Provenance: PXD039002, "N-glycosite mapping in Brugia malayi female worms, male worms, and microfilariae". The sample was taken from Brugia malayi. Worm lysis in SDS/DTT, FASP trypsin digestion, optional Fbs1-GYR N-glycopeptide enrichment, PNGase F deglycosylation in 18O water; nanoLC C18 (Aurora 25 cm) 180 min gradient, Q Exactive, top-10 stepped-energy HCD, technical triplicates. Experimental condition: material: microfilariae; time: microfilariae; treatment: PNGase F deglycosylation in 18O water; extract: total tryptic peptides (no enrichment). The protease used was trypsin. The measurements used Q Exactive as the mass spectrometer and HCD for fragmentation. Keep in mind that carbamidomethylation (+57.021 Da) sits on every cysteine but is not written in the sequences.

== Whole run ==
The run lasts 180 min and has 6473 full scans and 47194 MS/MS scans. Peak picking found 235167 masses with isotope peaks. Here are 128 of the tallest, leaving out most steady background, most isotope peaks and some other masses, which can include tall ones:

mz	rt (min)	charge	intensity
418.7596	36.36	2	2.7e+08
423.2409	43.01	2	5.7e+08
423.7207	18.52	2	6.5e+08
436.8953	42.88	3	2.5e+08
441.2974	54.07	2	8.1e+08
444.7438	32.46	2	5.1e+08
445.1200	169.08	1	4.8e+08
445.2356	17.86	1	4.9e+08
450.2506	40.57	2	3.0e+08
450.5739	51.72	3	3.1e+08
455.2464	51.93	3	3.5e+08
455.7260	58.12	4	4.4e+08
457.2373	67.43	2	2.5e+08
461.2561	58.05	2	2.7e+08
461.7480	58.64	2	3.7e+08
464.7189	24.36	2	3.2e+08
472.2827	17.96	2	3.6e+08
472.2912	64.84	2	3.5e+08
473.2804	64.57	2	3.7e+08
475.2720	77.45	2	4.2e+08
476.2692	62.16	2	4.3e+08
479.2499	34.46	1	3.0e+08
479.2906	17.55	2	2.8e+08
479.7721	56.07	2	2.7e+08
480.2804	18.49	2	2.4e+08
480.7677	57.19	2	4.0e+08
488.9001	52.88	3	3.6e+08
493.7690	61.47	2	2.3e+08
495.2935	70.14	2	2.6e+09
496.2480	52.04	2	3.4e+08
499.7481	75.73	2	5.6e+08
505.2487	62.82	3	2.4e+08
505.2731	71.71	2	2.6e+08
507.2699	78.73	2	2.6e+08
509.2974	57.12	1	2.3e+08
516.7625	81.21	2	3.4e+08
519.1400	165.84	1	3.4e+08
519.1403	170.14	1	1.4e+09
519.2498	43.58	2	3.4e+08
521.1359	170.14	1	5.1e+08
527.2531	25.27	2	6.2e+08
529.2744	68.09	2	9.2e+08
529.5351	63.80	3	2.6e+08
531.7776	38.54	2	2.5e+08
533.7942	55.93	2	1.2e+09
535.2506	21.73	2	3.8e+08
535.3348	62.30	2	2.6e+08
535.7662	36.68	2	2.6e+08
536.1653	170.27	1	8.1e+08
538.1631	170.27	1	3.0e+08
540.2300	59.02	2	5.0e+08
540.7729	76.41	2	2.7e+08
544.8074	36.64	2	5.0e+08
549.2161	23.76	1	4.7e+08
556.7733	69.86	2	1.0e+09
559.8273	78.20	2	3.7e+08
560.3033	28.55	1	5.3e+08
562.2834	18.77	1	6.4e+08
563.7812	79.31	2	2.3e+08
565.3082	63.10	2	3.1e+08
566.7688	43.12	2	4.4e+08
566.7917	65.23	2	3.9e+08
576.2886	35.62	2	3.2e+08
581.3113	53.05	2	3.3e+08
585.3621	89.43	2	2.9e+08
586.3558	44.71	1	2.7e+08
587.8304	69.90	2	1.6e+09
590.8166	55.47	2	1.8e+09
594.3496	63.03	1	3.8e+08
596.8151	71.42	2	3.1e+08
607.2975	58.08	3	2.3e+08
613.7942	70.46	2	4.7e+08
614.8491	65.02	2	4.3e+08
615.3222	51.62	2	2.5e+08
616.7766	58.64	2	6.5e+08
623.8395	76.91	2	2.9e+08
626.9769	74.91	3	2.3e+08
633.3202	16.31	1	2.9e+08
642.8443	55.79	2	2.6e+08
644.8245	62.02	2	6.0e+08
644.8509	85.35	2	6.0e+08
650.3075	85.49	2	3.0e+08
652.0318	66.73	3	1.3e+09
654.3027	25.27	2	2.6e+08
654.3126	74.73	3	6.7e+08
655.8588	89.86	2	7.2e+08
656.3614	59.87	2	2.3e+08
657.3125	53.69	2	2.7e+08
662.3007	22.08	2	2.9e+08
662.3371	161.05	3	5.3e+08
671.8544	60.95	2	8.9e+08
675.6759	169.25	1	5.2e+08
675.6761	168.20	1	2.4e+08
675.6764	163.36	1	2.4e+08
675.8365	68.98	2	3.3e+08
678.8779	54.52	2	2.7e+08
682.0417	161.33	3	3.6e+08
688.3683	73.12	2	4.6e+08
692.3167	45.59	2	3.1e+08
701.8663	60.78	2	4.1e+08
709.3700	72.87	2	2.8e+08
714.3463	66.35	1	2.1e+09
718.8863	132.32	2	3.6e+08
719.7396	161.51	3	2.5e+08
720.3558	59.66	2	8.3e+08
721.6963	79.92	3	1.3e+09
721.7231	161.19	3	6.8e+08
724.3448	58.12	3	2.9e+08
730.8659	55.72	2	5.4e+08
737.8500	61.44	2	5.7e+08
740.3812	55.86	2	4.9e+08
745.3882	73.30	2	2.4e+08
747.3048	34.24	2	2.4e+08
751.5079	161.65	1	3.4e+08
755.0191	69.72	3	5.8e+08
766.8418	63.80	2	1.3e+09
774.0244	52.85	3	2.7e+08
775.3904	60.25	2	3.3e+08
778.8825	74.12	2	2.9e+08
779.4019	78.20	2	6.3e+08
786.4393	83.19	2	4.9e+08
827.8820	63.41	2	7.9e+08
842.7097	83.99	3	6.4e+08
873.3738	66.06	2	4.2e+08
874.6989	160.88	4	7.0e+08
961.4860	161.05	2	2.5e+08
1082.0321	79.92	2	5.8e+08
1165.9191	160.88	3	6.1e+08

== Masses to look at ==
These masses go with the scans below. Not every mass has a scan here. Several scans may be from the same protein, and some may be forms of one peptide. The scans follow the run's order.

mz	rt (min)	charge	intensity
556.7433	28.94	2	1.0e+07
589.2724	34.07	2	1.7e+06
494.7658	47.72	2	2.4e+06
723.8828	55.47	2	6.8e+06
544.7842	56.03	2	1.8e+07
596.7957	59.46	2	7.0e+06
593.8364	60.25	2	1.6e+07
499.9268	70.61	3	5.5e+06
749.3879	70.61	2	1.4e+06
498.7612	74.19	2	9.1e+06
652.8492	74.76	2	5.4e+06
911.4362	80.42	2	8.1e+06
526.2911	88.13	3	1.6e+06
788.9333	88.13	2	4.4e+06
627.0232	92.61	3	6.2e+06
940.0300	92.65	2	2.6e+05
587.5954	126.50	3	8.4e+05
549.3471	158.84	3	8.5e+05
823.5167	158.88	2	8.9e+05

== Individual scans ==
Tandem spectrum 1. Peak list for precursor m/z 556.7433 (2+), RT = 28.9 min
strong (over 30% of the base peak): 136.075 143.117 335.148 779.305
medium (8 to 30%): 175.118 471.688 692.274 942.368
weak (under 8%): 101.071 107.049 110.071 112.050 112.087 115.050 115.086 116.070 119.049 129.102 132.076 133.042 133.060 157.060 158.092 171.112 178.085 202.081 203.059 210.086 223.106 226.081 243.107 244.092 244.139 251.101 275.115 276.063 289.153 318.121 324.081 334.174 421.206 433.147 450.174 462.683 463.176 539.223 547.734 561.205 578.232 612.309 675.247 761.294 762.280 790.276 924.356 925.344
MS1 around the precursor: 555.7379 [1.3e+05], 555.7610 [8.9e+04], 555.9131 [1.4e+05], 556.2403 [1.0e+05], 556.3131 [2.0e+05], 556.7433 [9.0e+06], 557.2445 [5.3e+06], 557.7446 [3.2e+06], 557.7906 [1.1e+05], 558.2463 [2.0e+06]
Annotated peaks:
| m/z | ion |
|---|---|
| 101.07 | imm(Q) |
| 112.09 | imm(R-NH3) |
| 133.04 | imm(C(cam)) |
| 136.08 | imm(Y) |
| 143.12 | a2+ |
| 158.09 | y1-NH3+ |
| 171.11 | b2+ |
| 175.12 | y1+ |
| 202.08 | internal-SN |
| 223.11 | internal-YS-CO |
| 243.11 | internal-NQ |
| 244.09 | internal-QD |
| 251.10 | internal-YS |
| 276.06 | internal-DC |
| 318.12 | y2-NH3+ |
| 334.17 | b3+ |
| 335.15 | y2+ |
| 421.21 | b4+ |
| 433.15 | y3-NH3+ |
| 450.17 | y3+ |
| 462.68 | y7-H2O++ |
| 463.18 | y7-NH3++ |
| 471.69 | y7++ |
| 547.73 | parent-H2O++ |
| 561.21 | y4-NH3+ |
| 578.23 | y4+ |
| 675.25 | y5-NH3+ |
| 692.27 | y5+ |
| 761.29 | y6-H2O+ |
| 762.28 | y6-NH3+ |
| 779.31 | y6+ |
| 924.36 | y7-H2O+ |
| 925.34 | y7-NH3+ |
| 942.37 | y7+ |
Best match: GLYSNQDCR, 0.99

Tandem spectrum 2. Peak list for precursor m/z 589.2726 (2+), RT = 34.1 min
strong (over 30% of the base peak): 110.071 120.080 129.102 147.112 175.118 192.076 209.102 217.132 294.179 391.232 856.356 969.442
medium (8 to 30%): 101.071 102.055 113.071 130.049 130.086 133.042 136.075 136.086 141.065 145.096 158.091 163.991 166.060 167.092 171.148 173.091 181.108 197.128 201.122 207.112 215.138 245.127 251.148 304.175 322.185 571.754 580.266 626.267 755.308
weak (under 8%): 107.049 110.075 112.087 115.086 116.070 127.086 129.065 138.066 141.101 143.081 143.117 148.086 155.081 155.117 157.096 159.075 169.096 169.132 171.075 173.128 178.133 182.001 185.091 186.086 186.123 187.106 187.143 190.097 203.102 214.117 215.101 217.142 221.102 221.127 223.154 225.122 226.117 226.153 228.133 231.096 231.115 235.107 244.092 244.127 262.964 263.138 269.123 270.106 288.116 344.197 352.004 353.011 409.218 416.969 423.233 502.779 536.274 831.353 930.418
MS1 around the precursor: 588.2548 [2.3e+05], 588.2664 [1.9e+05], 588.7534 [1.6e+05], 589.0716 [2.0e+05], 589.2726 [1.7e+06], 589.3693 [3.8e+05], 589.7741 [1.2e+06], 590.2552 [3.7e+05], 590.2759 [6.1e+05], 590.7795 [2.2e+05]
Annotated peaks:
| m/z | ion |
|---|---|
| 102.06 | imm(E) |
| 110.07 | imm(H) |
| 112.09 | imm(R-NH3) |
| 120.08 | imm(F) |
| 133.04 | imm(C(cam)) |
| 158.09 | y1-NH3+ |
| 175.12 | y1+ |
| 181.11 | a2+ |
| 209.10 | b2+ |
| 270.11 | internal-TEG-H2O |
| 288.12 | internal-TEG |
| 304.18 | b3-H2O+ |
| 322.19 | b3+ |
| 409.22 | y3+ |
| 423.23 | b4+ |
| 580.27 | parent-H2O++ |
| 626.27 | y5+ |
| 755.31 | y6+ |
| 856.36 | b8+ |
| 969.44 | y8+ |
Best match: AHLTEGCSFR, 0.99

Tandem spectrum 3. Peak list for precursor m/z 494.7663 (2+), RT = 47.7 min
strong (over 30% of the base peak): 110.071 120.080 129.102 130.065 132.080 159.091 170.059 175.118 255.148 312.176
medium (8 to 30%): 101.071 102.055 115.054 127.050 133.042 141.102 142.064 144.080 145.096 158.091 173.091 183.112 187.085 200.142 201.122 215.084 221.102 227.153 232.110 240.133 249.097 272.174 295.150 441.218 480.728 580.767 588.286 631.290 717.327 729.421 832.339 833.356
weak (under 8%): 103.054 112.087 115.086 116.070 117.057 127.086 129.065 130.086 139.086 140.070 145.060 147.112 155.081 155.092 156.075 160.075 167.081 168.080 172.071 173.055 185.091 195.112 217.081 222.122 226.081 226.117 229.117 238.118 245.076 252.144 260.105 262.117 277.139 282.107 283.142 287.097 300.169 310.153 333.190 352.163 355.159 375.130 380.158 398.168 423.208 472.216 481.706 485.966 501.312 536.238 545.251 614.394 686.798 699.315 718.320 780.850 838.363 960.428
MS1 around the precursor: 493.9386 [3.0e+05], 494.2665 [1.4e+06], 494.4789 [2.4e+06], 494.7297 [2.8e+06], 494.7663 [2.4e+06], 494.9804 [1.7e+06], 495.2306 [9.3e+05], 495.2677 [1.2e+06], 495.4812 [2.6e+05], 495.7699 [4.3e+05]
Annotated peaks:
| m/z | ion |
|---|---|
| 101.07 | imm(Q) |
| 112.09 | imm(R-NH3) |
| 133.04 | a1+ |
| 158.09 | y1-NH3+ |
| 175.12 | y1+ |
| 232.11 | a2+ |
| 260.11 | b2+ |
| 375.13 | b3+ |
| 501.31 | y4+ |
| 614.39 | y5+ |
| 729.42 | y6+ |
Best match: CVDIQVVR, 0.90
Apparently also in the isolation window: WLDGNQTAEKDEFEHR (4+, m/z 494.48): b2+ 300.17, y2+ 312.18, y3+ 441.22, b4+ 472.22, y4+ 588.29, y5+ 717.33

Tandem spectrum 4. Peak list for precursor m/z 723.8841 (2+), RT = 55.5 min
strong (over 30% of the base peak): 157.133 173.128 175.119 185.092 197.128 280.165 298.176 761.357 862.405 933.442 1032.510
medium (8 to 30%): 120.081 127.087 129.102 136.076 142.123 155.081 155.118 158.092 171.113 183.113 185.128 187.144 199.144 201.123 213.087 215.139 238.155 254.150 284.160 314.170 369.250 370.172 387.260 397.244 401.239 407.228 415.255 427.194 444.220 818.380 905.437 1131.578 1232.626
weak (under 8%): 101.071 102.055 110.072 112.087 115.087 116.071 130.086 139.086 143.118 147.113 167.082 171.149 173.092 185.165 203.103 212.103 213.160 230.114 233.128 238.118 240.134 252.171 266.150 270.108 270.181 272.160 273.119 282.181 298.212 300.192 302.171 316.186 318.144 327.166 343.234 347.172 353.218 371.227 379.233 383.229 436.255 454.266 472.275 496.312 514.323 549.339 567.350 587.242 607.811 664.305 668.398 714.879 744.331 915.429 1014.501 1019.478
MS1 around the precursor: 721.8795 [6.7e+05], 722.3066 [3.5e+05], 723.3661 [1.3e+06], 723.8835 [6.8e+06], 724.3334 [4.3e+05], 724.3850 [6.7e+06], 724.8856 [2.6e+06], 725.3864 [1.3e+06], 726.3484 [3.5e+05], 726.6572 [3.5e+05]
Annotated peaks:
| m/z | ion |
|---|---|
| 112.09 | imm(R-NH3) |
| 127.09 | internal-PG-CO |
| 136.08 | imm(Y) |
| 143.12 | internal-VA-CO |
| 155.08 | internal-PG |
| 158.09 | y1-NH3+ |
| 171.11 | internal-VA |
| 171.15 | internal-VV-CO |
| 173.09 | internal-AT |
| 173.13 | internal-TV-CO |
| 175.12 | y1+ |
| 183.11 | internal-TV-H2O |
| 185.09 | internal-PD-CO |
| 187.14 | a2+ |
| 197.13 | b2-H2O+ |
| 199.14 | internal-VV |
| 201.12 | internal-TV |
| 203.10 | internal-TT |
| 213.09 | internal-PD |
| 215.14 | b2+ |
| 254.15 | internal-VAT-H2O |
| 270.11 | internal-GPD |
| 270.18 | internal-VVA |
| 272.16 | internal-VAT |
| 273.12 | y2-NH3+ |
| 282.18 | internal-TVV-H2O |
| 284.16 | internal-TTV-H2O |
| 298.18 | b3-H2O+ |
| 300.19 | internal-TVV |
| 302.17 | internal-TTV |
| 316.19 | b3+ |
| 318.14 | internal-PGY |
| 327.17 | internal-ATPG |
| 370.17 | y3-NH3+ |
| 371.23 | internal-TVVA |
| 387.26 | a4+ |
| 397.24 | b4-H2O+ |
| 401.24 | internal-TTVV |
| 415.26 | b4+ |
| 427.19 | y4-NH3+ |
| 444.22 | y4+ |
| 496.31 | b5-H2O+ |
| 514.32 | b5+ |
| 567.35 | b6-H2O+ |
| 587.24 | internal-PGYGPD |
| 607.81 | y12-H2O++ |
| 664.31 | y6+ |
| 668.40 | b7-H2O+ |
| 714.88 | parent-H2O++ |
| 744.33 | y7-NH3+ |
| 761.36 | y7+ |
| 862.41 | y8+ |
| 915.43 | y9-H2O+ |
| 933.44 | y9+ |
| 1014.50 | y10-H2O+ |
| 1032.51 | y10+ |
| 1131.58 | y11+ |
| 1232.63 | y12+ |
Best match: ITTVVATPGYGPDR, 0.99

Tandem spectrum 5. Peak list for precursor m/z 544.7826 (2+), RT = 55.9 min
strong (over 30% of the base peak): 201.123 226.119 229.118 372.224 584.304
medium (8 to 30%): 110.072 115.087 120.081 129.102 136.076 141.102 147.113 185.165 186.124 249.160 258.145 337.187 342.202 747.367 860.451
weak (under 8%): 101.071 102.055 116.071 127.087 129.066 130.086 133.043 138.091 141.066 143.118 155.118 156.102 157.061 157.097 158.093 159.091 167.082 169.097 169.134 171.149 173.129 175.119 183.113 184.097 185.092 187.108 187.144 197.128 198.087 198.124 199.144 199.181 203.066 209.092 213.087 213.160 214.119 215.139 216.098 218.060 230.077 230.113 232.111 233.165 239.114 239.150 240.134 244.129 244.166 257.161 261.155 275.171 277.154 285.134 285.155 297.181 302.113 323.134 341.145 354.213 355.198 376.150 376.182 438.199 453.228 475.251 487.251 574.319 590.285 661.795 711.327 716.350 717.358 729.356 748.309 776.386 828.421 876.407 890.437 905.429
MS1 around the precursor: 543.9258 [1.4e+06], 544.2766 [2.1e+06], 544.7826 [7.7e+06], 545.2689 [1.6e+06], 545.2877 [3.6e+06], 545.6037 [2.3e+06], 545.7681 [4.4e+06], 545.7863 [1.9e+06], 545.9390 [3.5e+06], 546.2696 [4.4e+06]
Annotated peaks:
| m/z | ion |
|---|---|
| 101.07 | imm(Q) |
| 129.10 | y1-H2O+ |
| 130.09 | y1-NH3+ |
| 136.08 | imm(Y) |
| 147.11 | y1+ |
| 185.09 | internal-PD-CO |
| 198.12 | internal-PQ-CO |
| 201.12 | a2+ |
| 213.09 | internal-PD |
| 226.12 | internal-PQ |
| 229.12 | b2+ |
| 244.13 | y4++ |
| 249.16 | internal-LY-CO |
| 257.16 | y2-H2O+ |
| 258.15 | y2-NH3+ |
| 275.17 | y2+ |
| 277.15 | internal-LY |
| 341.15 | internal-DPQ |
| 342.20 | b3+ |
| 354.21 | y3-H2O+ |
| 355.20 | y3-NH3+ |
| 372.22 | y3+ |
| 376.15 | internal-YPD |
| 438.20 | internal-PDPQ |
| 487.25 | y4+ |
| 584.30 | y5+ |
| 729.36 | y6-H2O+ |
| 747.37 | y6+ |
| 860.45 | y7+ |
Best match: DLLYPDPQK, 0.99

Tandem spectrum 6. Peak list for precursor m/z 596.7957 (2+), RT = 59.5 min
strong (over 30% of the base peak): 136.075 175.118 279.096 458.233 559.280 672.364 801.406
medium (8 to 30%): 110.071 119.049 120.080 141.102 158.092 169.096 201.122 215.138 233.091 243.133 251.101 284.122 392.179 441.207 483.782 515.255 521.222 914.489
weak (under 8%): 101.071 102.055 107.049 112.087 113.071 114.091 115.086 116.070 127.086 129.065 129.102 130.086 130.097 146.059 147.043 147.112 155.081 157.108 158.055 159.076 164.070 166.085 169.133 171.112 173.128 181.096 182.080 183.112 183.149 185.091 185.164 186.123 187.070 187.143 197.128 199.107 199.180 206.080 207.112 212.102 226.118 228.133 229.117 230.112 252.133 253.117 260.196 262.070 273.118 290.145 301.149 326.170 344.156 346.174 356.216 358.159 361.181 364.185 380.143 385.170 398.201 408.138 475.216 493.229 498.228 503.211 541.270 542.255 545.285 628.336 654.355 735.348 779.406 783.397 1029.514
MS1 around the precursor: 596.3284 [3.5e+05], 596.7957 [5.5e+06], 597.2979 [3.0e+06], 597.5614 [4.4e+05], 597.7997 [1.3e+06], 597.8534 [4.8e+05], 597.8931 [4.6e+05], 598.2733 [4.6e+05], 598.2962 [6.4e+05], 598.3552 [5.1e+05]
Annotated peaks:
| m/z | ion |
|---|---|
| 102.06 | imm(E) |
| 112.09 | imm(R-NH3) |
| 136.08 | imm(Y) |
| 141.10 | internal-PA-CO |
| 157.11 | y1-H2O+ |
| 158.09 | y1-NH3+ |
| 159.08 | internal-AD-CO |
| 169.10 | internal-PA |
| 171.11 | internal-TP-CO |
| 175.12 | y1+ |
| 181.10 | internal-TP-H2O |
| 187.07 | internal-AD |
| 187.14 | internal-IT-CO |
| 197.13 | internal-IT-H2O |
| 199.11 | internal-TP |
| 201.12 | internal-DL-CO |
| 215.14 | internal-IT |
| 229.12 | internal-DL |
| 243.13 | internal-LE |
| 251.10 | a2+ |
| 273.12 | y2-NH3+ |
| 279.10 | b2+ |
| 284.12 | internal-PAD |
| 290.15 | y2+ |
| 344.16 | y3-NH3+ |
| 356.22 | internal-LEI |
| 358.16 | internal-DLE |
| 361.18 | y3+ |
| 364.19 | a3+ |
| 385.17 | internal-TPAD |
| 392.18 | b3+ |
| 441.21 | y4-NH3+ |
| 458.23 | y4+ |
| 493.23 | a4+ |
| 503.21 | b4-H2O+ |
| 521.22 | b4+ |
| 541.27 | y5-H2O+ |
| 542.26 | y5-NH3+ |
| 559.28 | y5+ |
| 654.36 | y6-H2O+ |
| 672.36 | y6+ |
| 735.35 | b6+ |
| 783.40 | y7-H2O+ |
| 801.41 | y7+ |
| 914.49 | y8+ |
| 1029.51 | y9+ |
Best match: YDLEITPADR, 0.99

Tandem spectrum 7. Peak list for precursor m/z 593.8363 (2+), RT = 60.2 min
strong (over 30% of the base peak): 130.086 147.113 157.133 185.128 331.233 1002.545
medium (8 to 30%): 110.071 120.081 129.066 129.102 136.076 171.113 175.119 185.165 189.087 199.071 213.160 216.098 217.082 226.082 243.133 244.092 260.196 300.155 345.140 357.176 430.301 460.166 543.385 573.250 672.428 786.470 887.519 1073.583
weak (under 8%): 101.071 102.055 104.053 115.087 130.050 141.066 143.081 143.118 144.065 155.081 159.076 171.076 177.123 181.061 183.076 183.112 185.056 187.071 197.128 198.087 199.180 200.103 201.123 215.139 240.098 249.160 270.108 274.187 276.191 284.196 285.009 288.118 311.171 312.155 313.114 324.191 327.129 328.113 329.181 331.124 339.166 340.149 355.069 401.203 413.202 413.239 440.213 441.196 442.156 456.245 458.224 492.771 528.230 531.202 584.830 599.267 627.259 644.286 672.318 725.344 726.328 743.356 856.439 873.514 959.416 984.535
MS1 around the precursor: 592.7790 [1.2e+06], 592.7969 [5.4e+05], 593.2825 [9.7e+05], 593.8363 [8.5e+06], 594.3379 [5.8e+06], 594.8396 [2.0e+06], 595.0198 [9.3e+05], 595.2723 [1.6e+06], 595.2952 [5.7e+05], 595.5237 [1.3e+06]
Annotated peaks:
| m/z | ion |
|---|---|
| 102.06 | imm(E) |
| 129.10 | y1-H2O+ |
| 130.09 | y1-NH3+ |
| 143.12 | internal-VA-CO |
| 147.11 | y1+ |
| 157.13 | a2+ |
| 159.08 | internal-AD-CO |
| 171.11 | internal-VA |
| 185.13 | b2+ |
| 185.17 | internal-LV-CO |
| 187.07 | internal-AD |
| 189.09 | internal-DT-CO |
| 198.09 | internal-TN-H2O |
| 199.07 | internal-DT-H2O |
| 213.16 | internal-LV |
| 215.14 | internal-EL-CO |
| 216.10 | internal-TN |
| 217.08 | internal-DT |
| 226.08 | internal-NE-H2O |
| 243.13 | internal-EL |
| 244.09 | internal-NE |
| 260.20 | y2+ |
| 270.11 | internal-ADT-H2O |
| 284.20 | internal-LVA |
| 288.12 | internal-ADT |
| 300.16 | b3+ |
| 313.11 | internal-DTN-H2O |
| 327.13 | internal-TNE-H2O |
| 331.12 | internal-DTN |
| 331.23 | y3+ |
| 339.17 | internal-NEL-H2O |
| 345.14 | internal-TNE |
| 357.18 | internal-NEL |
| 401.20 | b4+ |
| 413.24 | internal-ELVA |
| 430.30 | y4+ |
| 456.25 | internal-NELV |
| 458.22 | internal-TNEL |
| 460.17 | internal-DTNE |
| 492.77 | y9-H2O++ |
| 543.39 | y5+ |
| 584.83 | parent-H2O++ |
| 627.26 | b6-NH3+ |
| 644.29 | b6+ |
| 672.43 | y6+ |
| 786.47 | y7+ |
| 856.44 | b8+ |
| 887.52 | y8+ |
| 984.54 | y9-H2O+ |
| 1002.55 | y9+ |
| 1073.58 | y10+ |
Best match: LADTNELVAIK, 0.99

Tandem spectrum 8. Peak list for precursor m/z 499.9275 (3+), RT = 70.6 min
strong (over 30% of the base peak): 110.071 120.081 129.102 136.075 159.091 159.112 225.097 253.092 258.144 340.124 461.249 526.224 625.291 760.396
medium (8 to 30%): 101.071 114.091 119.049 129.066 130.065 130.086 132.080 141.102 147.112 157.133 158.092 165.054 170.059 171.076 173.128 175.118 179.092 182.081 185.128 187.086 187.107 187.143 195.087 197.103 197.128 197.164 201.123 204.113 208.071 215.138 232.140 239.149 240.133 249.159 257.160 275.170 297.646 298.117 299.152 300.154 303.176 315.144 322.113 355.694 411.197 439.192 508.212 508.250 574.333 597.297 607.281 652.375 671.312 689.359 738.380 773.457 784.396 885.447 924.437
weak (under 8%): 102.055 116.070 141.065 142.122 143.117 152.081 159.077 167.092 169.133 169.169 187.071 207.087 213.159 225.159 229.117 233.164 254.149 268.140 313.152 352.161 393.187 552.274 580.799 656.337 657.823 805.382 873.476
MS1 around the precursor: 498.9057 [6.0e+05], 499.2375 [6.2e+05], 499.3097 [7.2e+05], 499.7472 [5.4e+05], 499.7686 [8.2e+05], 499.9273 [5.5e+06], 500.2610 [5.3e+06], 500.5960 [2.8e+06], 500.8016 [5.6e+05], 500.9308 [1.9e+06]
Annotated peaks:
| m/z | ion |
|---|---|
| 101.07 | imm(Q) |
| 110.07 | imm(H) |
| 129.10 | y1-H2O+ |
| 130.09 | y1-NH3+ |
| 147.11 | y1+ |
| 159.09 | imm(W) |
| 159.11 | a2+ |
| 187.11 | b2+ |
| 257.16 | y2-H2O+ |
| 258.14 | y2-NH3+ |
| 275.17 | y2+ |
| 300.15 | internal-IAD |
| 313.15 | b6++ |
| 322.11 | internal-SHD-H2O |
| 340.12 | internal-SHD |
| 352.16 | internal-HDV |
| 393.19 | b4-H2O+ |
| 411.20 | b4+ |
| 439.19 | internal-VSHD |
| 461.25 | y3+ |
| 508.21 | b5-H2O+ |
| 526.22 | b5+ |
| 574.33 | y4+ |
| 597.30 | a6+ |
| 607.28 | b6-H2O+ |
| 625.29 | b6+ |
| 656.34 | y11++ |
| 689.36 | y5+ |
| 738.38 | b7+ |
| 760.40 | y6+ |
| 873.48 | y7+ |
| 924.44 | b9+ |
Best match: SVSHDVIADIWQK, 0.99

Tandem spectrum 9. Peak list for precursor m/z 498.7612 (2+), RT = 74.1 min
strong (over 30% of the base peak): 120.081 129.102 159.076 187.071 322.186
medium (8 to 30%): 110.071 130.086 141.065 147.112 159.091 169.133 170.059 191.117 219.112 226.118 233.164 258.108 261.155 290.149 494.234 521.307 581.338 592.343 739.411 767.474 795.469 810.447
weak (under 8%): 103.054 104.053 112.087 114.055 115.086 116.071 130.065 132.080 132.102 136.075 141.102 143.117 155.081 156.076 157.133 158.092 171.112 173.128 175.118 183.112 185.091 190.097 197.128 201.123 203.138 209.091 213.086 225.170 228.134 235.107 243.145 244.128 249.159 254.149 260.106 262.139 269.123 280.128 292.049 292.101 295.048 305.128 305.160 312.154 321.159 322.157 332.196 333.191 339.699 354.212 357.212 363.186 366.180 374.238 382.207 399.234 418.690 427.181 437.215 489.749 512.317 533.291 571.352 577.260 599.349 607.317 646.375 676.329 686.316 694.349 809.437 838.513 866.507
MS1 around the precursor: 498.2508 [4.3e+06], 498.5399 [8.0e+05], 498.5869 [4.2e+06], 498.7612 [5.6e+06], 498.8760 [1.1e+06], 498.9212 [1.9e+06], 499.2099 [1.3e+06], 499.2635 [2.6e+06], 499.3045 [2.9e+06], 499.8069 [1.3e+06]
Annotated peaks:
| m/z | ion |
|---|---|
| 120.08 | imm(F) |
| 129.10 | y1-H2O+ |
| 130.09 | y1-NH3+ |
| 147.11 | y1+ |
| 159.08 | a2+ |
| 187.07 | b2+ |
| 191.12 | internal-AF-CO |
| 219.11 | internal-AF |
| 228.13 | internal-LN |
| 243.15 | y2-H2O+ |
| 244.13 | y2-NH3+ |
| 258.11 | b3+ |
| 261.16 | y2+ |
| 290.15 | internal-AAF |
| 332.20 | internal-AFL |
| 357.21 | y3-NH3+ |
| 366.18 | internal-FAF |
| 374.24 | y3+ |
| 437.22 | internal-AFAF |
| 489.75 | parent-H2O++ |
| 521.31 | y4+ |
| 592.34 | y5+ |
| 739.41 | y6+ |
| 810.45 | y7+ |
Best match: DAAFAFLNK, 0.99

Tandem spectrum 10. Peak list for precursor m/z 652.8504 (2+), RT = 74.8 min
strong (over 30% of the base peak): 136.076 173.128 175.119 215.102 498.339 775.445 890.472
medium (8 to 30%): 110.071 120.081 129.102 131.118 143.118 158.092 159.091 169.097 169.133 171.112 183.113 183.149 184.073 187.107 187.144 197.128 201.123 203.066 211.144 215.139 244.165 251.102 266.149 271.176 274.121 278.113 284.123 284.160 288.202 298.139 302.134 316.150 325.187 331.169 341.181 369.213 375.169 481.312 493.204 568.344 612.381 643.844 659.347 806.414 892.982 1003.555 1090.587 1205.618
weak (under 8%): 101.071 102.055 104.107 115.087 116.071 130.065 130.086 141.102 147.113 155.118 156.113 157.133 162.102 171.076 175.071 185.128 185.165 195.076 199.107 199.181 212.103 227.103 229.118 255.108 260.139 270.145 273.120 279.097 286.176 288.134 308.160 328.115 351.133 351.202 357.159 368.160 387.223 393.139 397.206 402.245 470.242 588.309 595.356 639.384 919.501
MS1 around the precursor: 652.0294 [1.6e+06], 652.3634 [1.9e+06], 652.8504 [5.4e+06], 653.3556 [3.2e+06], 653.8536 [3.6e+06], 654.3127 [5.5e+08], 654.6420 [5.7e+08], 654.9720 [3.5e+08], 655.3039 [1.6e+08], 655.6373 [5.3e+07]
Annotated peaks:
| m/z | ion |
|---|---|
| 136.08 | imm(Y) |
| 158.09 | y1-NH3+ |
| 173.13 | internal-SI-CO |
| 175.07 | internal-DS-CO |
| 175.12 | y1+ |
| 183.11 | internal-SI-H2O |
| 183.15 | internal-PL-CO |
| 187.11 | a2+ |
| 201.12 | internal-SI |
| 203.07 | internal-DS |
| 211.14 | internal-PL |
| 212.10 | internal-NP |
| 215.10 | b2+ |
| 229.12 | internal-ID |
| 251.10 | internal-DY-CO |
| 271.18 | y2-NH3+ |
| 278.11 | internal-YN |
| 279.10 | internal-DY |
| 284.12 | b3-H2O+ |
| 288.20 | y2+ |
| 298.14 | internal-DSI-H2O |
| 302.13 | b3+ |
| 316.15 | internal-DSI |
| 325.19 | internal-NPL |
| 375.17 | internal-YNP |
| 393.14 | internal-DYN |
| 397.21 | b4-H2O+ |
| 481.31 | y4-NH3+ |
| 498.34 | y4+ |
| 595.36 | y5-NH3+ |
| 612.38 | y5+ |
| 643.84 | parent-H2O++ |
| 775.45 | y6+ |
| 890.47 | y7+ |
| 1003.56 | y8+ |
| 1090.59 | y9+ |
| 1205.62 | y10+ |
Best match: VDSIDYNPLLR, 0.90
Apparently also in the isolation window: QGSLIFAADNLR (2+, m/z 652.85): b3+ 273.12, y3+ 402.25, y5+ 588.31, y6+ 659.35, y7+ 806.41, y8+ 919.50

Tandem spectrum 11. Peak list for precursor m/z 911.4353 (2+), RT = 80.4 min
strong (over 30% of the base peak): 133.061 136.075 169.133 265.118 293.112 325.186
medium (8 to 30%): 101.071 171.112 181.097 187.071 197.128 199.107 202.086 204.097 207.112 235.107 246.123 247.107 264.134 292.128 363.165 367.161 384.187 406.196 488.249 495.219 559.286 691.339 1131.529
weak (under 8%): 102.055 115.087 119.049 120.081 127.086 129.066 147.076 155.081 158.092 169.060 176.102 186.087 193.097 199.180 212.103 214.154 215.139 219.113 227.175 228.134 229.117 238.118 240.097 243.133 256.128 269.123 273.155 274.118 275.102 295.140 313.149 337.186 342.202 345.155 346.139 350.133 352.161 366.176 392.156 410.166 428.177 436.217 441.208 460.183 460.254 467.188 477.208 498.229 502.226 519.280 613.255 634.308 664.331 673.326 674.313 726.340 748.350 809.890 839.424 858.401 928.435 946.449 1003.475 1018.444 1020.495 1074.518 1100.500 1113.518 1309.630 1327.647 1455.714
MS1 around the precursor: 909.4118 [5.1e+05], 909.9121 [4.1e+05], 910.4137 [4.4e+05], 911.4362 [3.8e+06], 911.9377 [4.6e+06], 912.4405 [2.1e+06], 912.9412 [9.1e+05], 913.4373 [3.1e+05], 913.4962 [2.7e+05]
Annotated peaks:
| m/z | ion |
|---|---|
| 101.07 | imm(Q) |
| 102.06 | imm(E) |
| 127.09 | internal-GP-CO |
| 133.06 | y1+ |
| 136.08 | imm(Y) |
| 155.08 | internal-GP |
| 169.13 | internal-PV-CO |
| 171.11 | internal-PT-CO |
| 181.10 | internal-PT-H2O |
| 186.09 | y2-H2O+ |
| 187.07 | y2-NH3+ |
| 197.13 | internal-PV |
| 199.11 | internal-PT |
| 199.18 | internal-IL-CO |
| 204.10 | y2+ |
| 207.11 | internal-YA-CO |
| 212.10 | internal-GGP |
| 215.14 | internal-EI-CO |
| 227.18 | internal-IL |
| 228.13 | internal-VQ |
| 229.12 | internal-LD |
| 235.11 | internal-YA |
| 238.12 | internal-GPT-H2O |
| 243.13 | internal-EI |
| 256.13 | internal-GPT |
| 264.13 | internal-QY-CO |
| 265.12 | a2+ |
| 275.10 | b2-H2O+ |
| 292.13 | internal-QY |
| 293.11 | b2+ |
| 313.15 | internal-GGPT |
| 325.19 | internal-QPV |
| 342.20 | internal-ILD |
| 350.13 | y3-NH3+ |
| 363.17 | internal-QYA |
| 367.16 | y3+ |
| 384.19 | internal-PTGQ |
| 406.20 | b3+ |
| 477.21 | y4-H2O+ |
| 488.25 | internal-PVQY |
| 495.22 | y4+ |
| 519.28 | b4+ |
| 559.29 | internal-PVQYA |
| 634.31 | b5+ |
| 674.31 | y6-NH3+ |
| 748.35 | b7+ |
| 928.44 | b9-H2O+ |
| 946.45 | b9+ |
| 1003.48 | b10+ |
| 1074.52 | y10+ |
| 1113.52 | b11-H2O+ |
| 1131.53 | b11+ |
| 1309.63 | b13-H2O+ |
| 1327.65 | b13+ |
| 1455.71 | b14+ |
Best match: YEILDGGPTGQPVQYAN, 0.99

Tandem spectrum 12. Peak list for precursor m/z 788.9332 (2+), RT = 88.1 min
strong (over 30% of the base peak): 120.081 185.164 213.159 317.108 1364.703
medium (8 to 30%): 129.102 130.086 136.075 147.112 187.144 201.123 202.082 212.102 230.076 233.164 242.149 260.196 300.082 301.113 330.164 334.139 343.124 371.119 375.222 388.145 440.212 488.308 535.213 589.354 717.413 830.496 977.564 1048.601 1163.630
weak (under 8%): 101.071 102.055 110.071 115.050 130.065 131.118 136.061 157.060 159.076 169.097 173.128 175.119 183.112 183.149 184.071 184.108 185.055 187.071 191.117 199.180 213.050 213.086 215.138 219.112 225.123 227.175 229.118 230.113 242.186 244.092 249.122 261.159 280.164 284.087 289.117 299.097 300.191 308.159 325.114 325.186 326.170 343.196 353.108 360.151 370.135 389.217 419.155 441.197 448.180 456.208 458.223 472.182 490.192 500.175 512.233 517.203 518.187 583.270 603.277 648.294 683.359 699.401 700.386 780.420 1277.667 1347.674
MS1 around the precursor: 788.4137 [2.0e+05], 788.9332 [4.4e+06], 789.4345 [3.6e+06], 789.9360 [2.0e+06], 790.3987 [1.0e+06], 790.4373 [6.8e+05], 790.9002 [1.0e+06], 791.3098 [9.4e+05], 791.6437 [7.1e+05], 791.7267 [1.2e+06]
Annotated peaks:
| m/z | ion |
|---|---|
| 101.07 | imm(Q) |
| 120.08 | imm(F) |
| 129.10 | y1-H2O+ |
| 130.09 | y1-NH3+ |
| 147.11 | y1+ |
| 159.08 | internal-DA-CO |
| 173.13 | internal-IS-CO |
| 183.11 | internal-IS-H2O |
| 184.07 | internal-SN-H2O |
| 185.16 | a2+ |
| 187.07 | internal-DA |
| 187.14 | internal-TI-CO |
| 191.12 | internal-AF-CO |
| 201.12 | internal-IS |
| 202.08 | internal-SN |
| 212.10 | internal-QT-H2O |
| 213.16 | b2+ |
| 215.14 | internal-TI |
| 219.11 | internal-AF |
| 229.12 | internal-ID |
| 230.08 | internal-ND |
| 230.11 | internal-QT |
| 233.16 | internal-FI-CO |
| 242.15 | internal-IQ |
| 242.19 | y2-H2O+ |
| 260.20 | y2+ |
| 261.16 | internal-FI |
| 299.10 | internal-SND-H2O |
| 300.19 | b3+ |
| 301.11 | internal-NDA |
| 317.11 | internal-SND |
| 325.19 | internal-IQT-H2O |
| 330.16 | internal-TID |
| 334.14 | internal-DAF |
| 343.20 | internal-IQT |
| 375.22 | y3+ |
| 388.15 | internal-SNDA |
| 389.22 | internal-FIQ |
| 448.18 | internal-NDAF |
| 458.22 | internal-QTID |
| 488.31 | y4+ |
| 512.23 | b5-NH3+ |
| 583.27 | b6-NH3+ |
| 589.35 | y5+ |
| 699.40 | y6-H2O+ |
| 700.39 | y6-NH3+ |
| 717.41 | y6+ |
| 780.42 | parent-NH3++ |
| 830.50 | y7+ |
| 977.56 | y8+ |
| 1048.60 | y9+ |
| 1163.63 | y10+ |
| 1277.67 | y11+ |
| 1347.67 | y12-NH3+ |
| 1364.70 | y12+ |
Best match: VISNDAFIQTIDLK, 0.99

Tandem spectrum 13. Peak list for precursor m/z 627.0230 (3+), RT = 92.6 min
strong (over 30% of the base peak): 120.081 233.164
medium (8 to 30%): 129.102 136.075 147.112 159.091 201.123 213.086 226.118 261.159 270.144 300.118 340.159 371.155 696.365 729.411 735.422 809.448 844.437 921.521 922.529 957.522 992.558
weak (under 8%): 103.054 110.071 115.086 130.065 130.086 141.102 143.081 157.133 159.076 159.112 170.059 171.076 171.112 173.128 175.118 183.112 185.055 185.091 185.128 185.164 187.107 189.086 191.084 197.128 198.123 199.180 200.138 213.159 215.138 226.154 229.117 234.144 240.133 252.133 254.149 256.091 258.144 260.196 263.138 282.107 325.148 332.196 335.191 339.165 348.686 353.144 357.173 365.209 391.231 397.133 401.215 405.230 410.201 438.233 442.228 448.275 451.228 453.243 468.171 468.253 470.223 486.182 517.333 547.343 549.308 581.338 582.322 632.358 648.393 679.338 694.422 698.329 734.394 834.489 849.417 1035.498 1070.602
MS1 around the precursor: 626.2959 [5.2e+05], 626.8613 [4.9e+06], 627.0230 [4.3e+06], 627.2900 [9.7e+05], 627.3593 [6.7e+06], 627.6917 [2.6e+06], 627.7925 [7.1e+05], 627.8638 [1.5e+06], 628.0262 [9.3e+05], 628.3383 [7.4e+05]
Annotated peaks:
| m/z | ion |
|---|---|
| 129.10 | y1-H2O+ |
| 130.09 | y1-NH3+ |
| 147.11 | y1+ |
| 201.12 | a2+ |
| 229.12 | b2+ |
| 240.13 | internal-SAV-H2O |
| 258.14 | internal-SAV |
| 260.20 | y2+ |
| 282.11 | internal-PDS-H2O |
| 300.12 | internal-PDS |
| 340.16 | internal-PQN |
| 348.69 | b6++ |
| 365.21 | y7++ |
| 371.16 | internal-PDSA |
| 405.23 | b7++ |
| 453.24 | internal-PQNL |
| 468.25 | internal-KPQN |
| 470.22 | internal-PDSAV |
| 517.33 | y5+ |
| 582.32 | b5+ |
| 632.36 | y6+ |
| 679.34 | b6-NH3+ |
| 696.37 | b6+ |
| 729.41 | y7+ |
| 809.45 | b7+ |
| 844.44 | y8+ |
| 922.53 | b8+ |
| 957.52 | y9+ |
| 1070.60 | y10+ |
Best match: DIKPQNLLLDPDSAVLK, 0.99
Apparently also in the isolation window: FLASVSTVLTSK (2+, m/z 626.86): y2+ 234.14, b2+ 261.16, b3+ 332.20, y3+ 335.19, y4+ 448.28, y5+ 547.34, y6+ 648.39, y7+ 735.42, y8+ 834.49, y9+ 921.52, y10+ 992.56

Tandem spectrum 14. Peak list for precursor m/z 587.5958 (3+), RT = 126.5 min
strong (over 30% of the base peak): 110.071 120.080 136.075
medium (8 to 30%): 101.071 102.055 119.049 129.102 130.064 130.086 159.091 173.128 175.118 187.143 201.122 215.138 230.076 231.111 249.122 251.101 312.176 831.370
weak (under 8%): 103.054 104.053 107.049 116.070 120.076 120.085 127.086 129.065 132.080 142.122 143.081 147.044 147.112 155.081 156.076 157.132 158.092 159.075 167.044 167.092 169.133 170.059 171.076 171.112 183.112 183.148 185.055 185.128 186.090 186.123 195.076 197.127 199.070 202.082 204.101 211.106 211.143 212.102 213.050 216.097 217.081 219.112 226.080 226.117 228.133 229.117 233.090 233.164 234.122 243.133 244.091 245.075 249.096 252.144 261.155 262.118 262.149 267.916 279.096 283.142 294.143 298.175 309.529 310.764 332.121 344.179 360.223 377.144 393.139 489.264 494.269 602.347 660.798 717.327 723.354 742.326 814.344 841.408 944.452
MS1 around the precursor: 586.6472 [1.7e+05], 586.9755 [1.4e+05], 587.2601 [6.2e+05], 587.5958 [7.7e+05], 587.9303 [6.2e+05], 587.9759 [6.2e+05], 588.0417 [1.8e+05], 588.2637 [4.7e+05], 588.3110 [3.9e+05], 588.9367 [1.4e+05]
Annotated peaks:
| m/z | ion |
|---|---|
| 102.06 | a1+ |
| 110.07 | imm(H) |
| 120.08 | imm(F) |
| 136.08 | imm(Y) |
| 158.09 | y1-NH3+ |
| 175.12 | y1+ |
| 202.08 | internal-DN-CO |
| 216.10 | internal-NE-CO |
| 226.08 | internal-NE-H2O |
| 228.13 | internal-IN |
| 230.08 | internal-DN |
| 234.12 | internal-NF-CO |
| 244.09 | internal-NE |
| 249.12 | a2+ |
| 251.10 | internal-YD-CO |
| 262.12 | internal-NF |
| 279.10 | internal-YD |
| 312.18 | y2+ |
| 377.14 | internal-DNF |
| 393.14 | internal-YDN |
| 660.80 | y10++ |
| 717.33 | y5+ |
| 742.33 | y11++ |
| 814.34 | y6-NH3+ |
| 831.37 | y6+ |
| 944.45 | y7+ |
Best match: EFYDNFINEFEHR picked at isotope +1, 0.80; other, 0.20

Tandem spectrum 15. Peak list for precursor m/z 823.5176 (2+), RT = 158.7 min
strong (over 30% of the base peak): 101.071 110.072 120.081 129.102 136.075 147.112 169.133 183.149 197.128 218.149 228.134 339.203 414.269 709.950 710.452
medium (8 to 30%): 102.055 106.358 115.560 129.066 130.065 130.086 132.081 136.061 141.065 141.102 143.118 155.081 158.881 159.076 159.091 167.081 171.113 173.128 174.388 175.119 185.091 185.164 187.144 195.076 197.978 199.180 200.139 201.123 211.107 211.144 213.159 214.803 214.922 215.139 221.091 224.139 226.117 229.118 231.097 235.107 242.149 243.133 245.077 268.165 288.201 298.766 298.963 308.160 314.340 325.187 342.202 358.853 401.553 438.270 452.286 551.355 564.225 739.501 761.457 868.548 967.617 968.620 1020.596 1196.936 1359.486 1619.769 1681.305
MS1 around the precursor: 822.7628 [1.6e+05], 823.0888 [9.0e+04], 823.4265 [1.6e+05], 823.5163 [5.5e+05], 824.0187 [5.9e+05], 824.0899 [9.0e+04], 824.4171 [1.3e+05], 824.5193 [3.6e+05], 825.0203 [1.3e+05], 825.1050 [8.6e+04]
Annotated peaks:
| m/z | ion |
|---|---|
| 101.07 | imm(Q) |
| 102.06 | imm(E) |
| 129.10 | y1-H2O+ |
| 130.09 | y1-NH3+ |
| 147.11 | y1+ |
| 200.14 | a2+ |
| 201.12 | y2-NH3+ |
| 211.11 | b2-NH3+ |
| 218.15 | y2+ |
| 228.13 | b2+ |
| 268.17 | internal-PVA |
| 308.16 | b3-NH3+ |
| 325.19 | b3+ |
| 339.20 | internal-PLQ |
| 342.20 | internal-LVE |
| 414.27 | y4+ |
| 438.27 | b4+ |
| 452.29 | internal-PLQL |
| 551.36 | internal-PLQLV |
| 709.95 | y13++ |
| 710.45 | y13++ isotope |
| 739.50 | y7+ |
| 761.46 | b7-NH3+ |
| 868.55 | y8+ |
| 967.62 | y9+ |
| 968.62 | y9+ isotope |
Best match: INPLQLVEIVIPVAK, 0.98

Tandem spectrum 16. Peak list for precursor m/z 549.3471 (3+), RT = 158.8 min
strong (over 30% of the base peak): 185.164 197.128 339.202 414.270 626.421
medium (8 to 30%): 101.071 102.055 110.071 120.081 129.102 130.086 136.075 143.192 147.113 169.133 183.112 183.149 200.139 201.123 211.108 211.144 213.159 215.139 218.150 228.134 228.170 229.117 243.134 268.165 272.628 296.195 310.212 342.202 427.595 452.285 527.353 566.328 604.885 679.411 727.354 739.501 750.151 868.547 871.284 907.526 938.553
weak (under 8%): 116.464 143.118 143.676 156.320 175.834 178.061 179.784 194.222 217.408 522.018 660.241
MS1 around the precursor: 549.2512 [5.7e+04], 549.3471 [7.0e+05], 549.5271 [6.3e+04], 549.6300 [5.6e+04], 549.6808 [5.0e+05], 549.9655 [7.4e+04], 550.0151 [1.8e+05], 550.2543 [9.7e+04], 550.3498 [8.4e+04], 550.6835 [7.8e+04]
The same neutral mass as scan 15, in a different charge state and at about the same time. Recurring here: that scan's b2+, y1+, y2+, y4+, y7+ and y8+.
Annotated peaks:
| m/z | ion |
|---|---|
| 101.07 | imm(Q) |
| 102.06 | imm(E) |
| 129.10 | y1-H2O+ |
| 130.09 | y1-NH3+ |
| 147.11 | y1+ |
| 169.13 | internal-PV-CO |
| 183.15 | internal-PL-CO |
| 185.16 | internal-LV-CO |
| 197.13 | internal-PV |
| 200.14 | a2+ |
| 201.12 | y2-NH3+ |
| 211.11 | b2-NH3+ |
| 211.14 | internal-PL |
| 213.16 | internal-LV |
| 215.14 | internal-EI-CO |
| 218.15 | y2+ |
| 228.13 | b2+ |
| 229.12 | internal-VE |
| 243.13 | internal-EI |
| 268.17 | internal-PVA |
| 310.21 | internal-VIP |
| 339.20 | internal-PLQ |
| 342.20 | internal-LVE |
| 414.27 | y4+ |
| 452.29 | internal-PLQL |
| 527.35 | y5+ |
| 566.33 | b5+ |
| 604.89 | y11++ |
| 626.42 | y6+ |
| 679.41 | b6+ |
| 739.50 | y7+ |
| 868.55 | y8+ |
| 907.53 | b8+ |
Best match: INPLQLVEIVIPVAK, 0.99

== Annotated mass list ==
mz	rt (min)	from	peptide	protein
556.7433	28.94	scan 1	GLYSNQDCR	Bm3465 (A0A0H5S4L9)
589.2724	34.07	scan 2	AHLTEGCSFR	bma-rps-27
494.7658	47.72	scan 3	CVDIQVVR	bma-rpn-9
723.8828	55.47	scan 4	ITTVVATPGYGPDR	Glycogen synthase kinase-3 (A0A0J9XLW3)
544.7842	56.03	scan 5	DLLYPDPQK	bma-rps-27
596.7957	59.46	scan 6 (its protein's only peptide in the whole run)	YDLEITPADR	DAO domain-containing protein (A0A4E9FKE3) (rests on one peptide)
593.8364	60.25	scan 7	LADTNELVAIK	Glycogen synthase kinase-3 (A0A0J9XLW3)
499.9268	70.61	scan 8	SVSHDVIADIWQK	bma-rpn-9
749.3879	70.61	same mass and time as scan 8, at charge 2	SVSHDVIADIWQK	bma-rpn-9
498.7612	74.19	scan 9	DAAFAFLNK	bma-rpn-9
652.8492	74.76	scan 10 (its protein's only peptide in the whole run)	VDSIDYNPLLR	Lipid-binding serum glycoprotein C-terminal domain-containing protein (A0A4E9F888) (rests on one peptide)
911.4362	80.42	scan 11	YEILDGGPTGQPVQYAN	Bm3465 (A0A0H5S4L9)
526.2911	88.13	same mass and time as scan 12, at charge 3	VISNDAFIQTIDLK	bma-rpn-9
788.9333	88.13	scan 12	VISNDAFIQTIDLK	bma-rpn-9
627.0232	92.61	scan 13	DIKPQNLLLDPDSAVLK	Glycogen synthase kinase-3 (A0A0J9XLW3)
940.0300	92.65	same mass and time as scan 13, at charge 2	DIKPQNLLLDPDSAVLK	Glycogen synthase kinase-3 (A0A0J9XLW3)
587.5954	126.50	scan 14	EFYDNFINEFEHR picked at isotope +1 (uncertain)	bma-rpn-9, if the peptide is right
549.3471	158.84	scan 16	INPLQLVEIVIPVAK	bma-rpn-9
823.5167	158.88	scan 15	INPLQLVEIVIPVAK	bma-rpn-9

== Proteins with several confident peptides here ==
- Scans 1 and 11: 2 peptides of Bm3465 (Bm3465, A0A0H5S4L9). These scans cover residues 58-66 and 157-173 of its 387 residues.
- Scans 2 and 5: 2 peptides of 40S ribosomal protein S27, putative (bma-rps-27, A0A0J9XNT3). These scans cover residues 6-14 and 71-80 of its 84 residues.
- Scans 3, 8, 9, 12, 15 and 16: 5 peptides of 26S proteasome non-ATPase regulatory subunit 13 (bma-rpn-9, A0A0H5S6A6). These scans cover residues 14-26, 46-59, 73-87, 95-103 and 136-143 of its 389 residues. Scan 14 may belong here too.
- Scans 4, 7 and 13: 3 peptides of Glycogen synthase kinase-3 (Bm6312, A0A0J9XLW3). These scans cover residues 14-27, 52-62 and 158-174 of its 401 residues.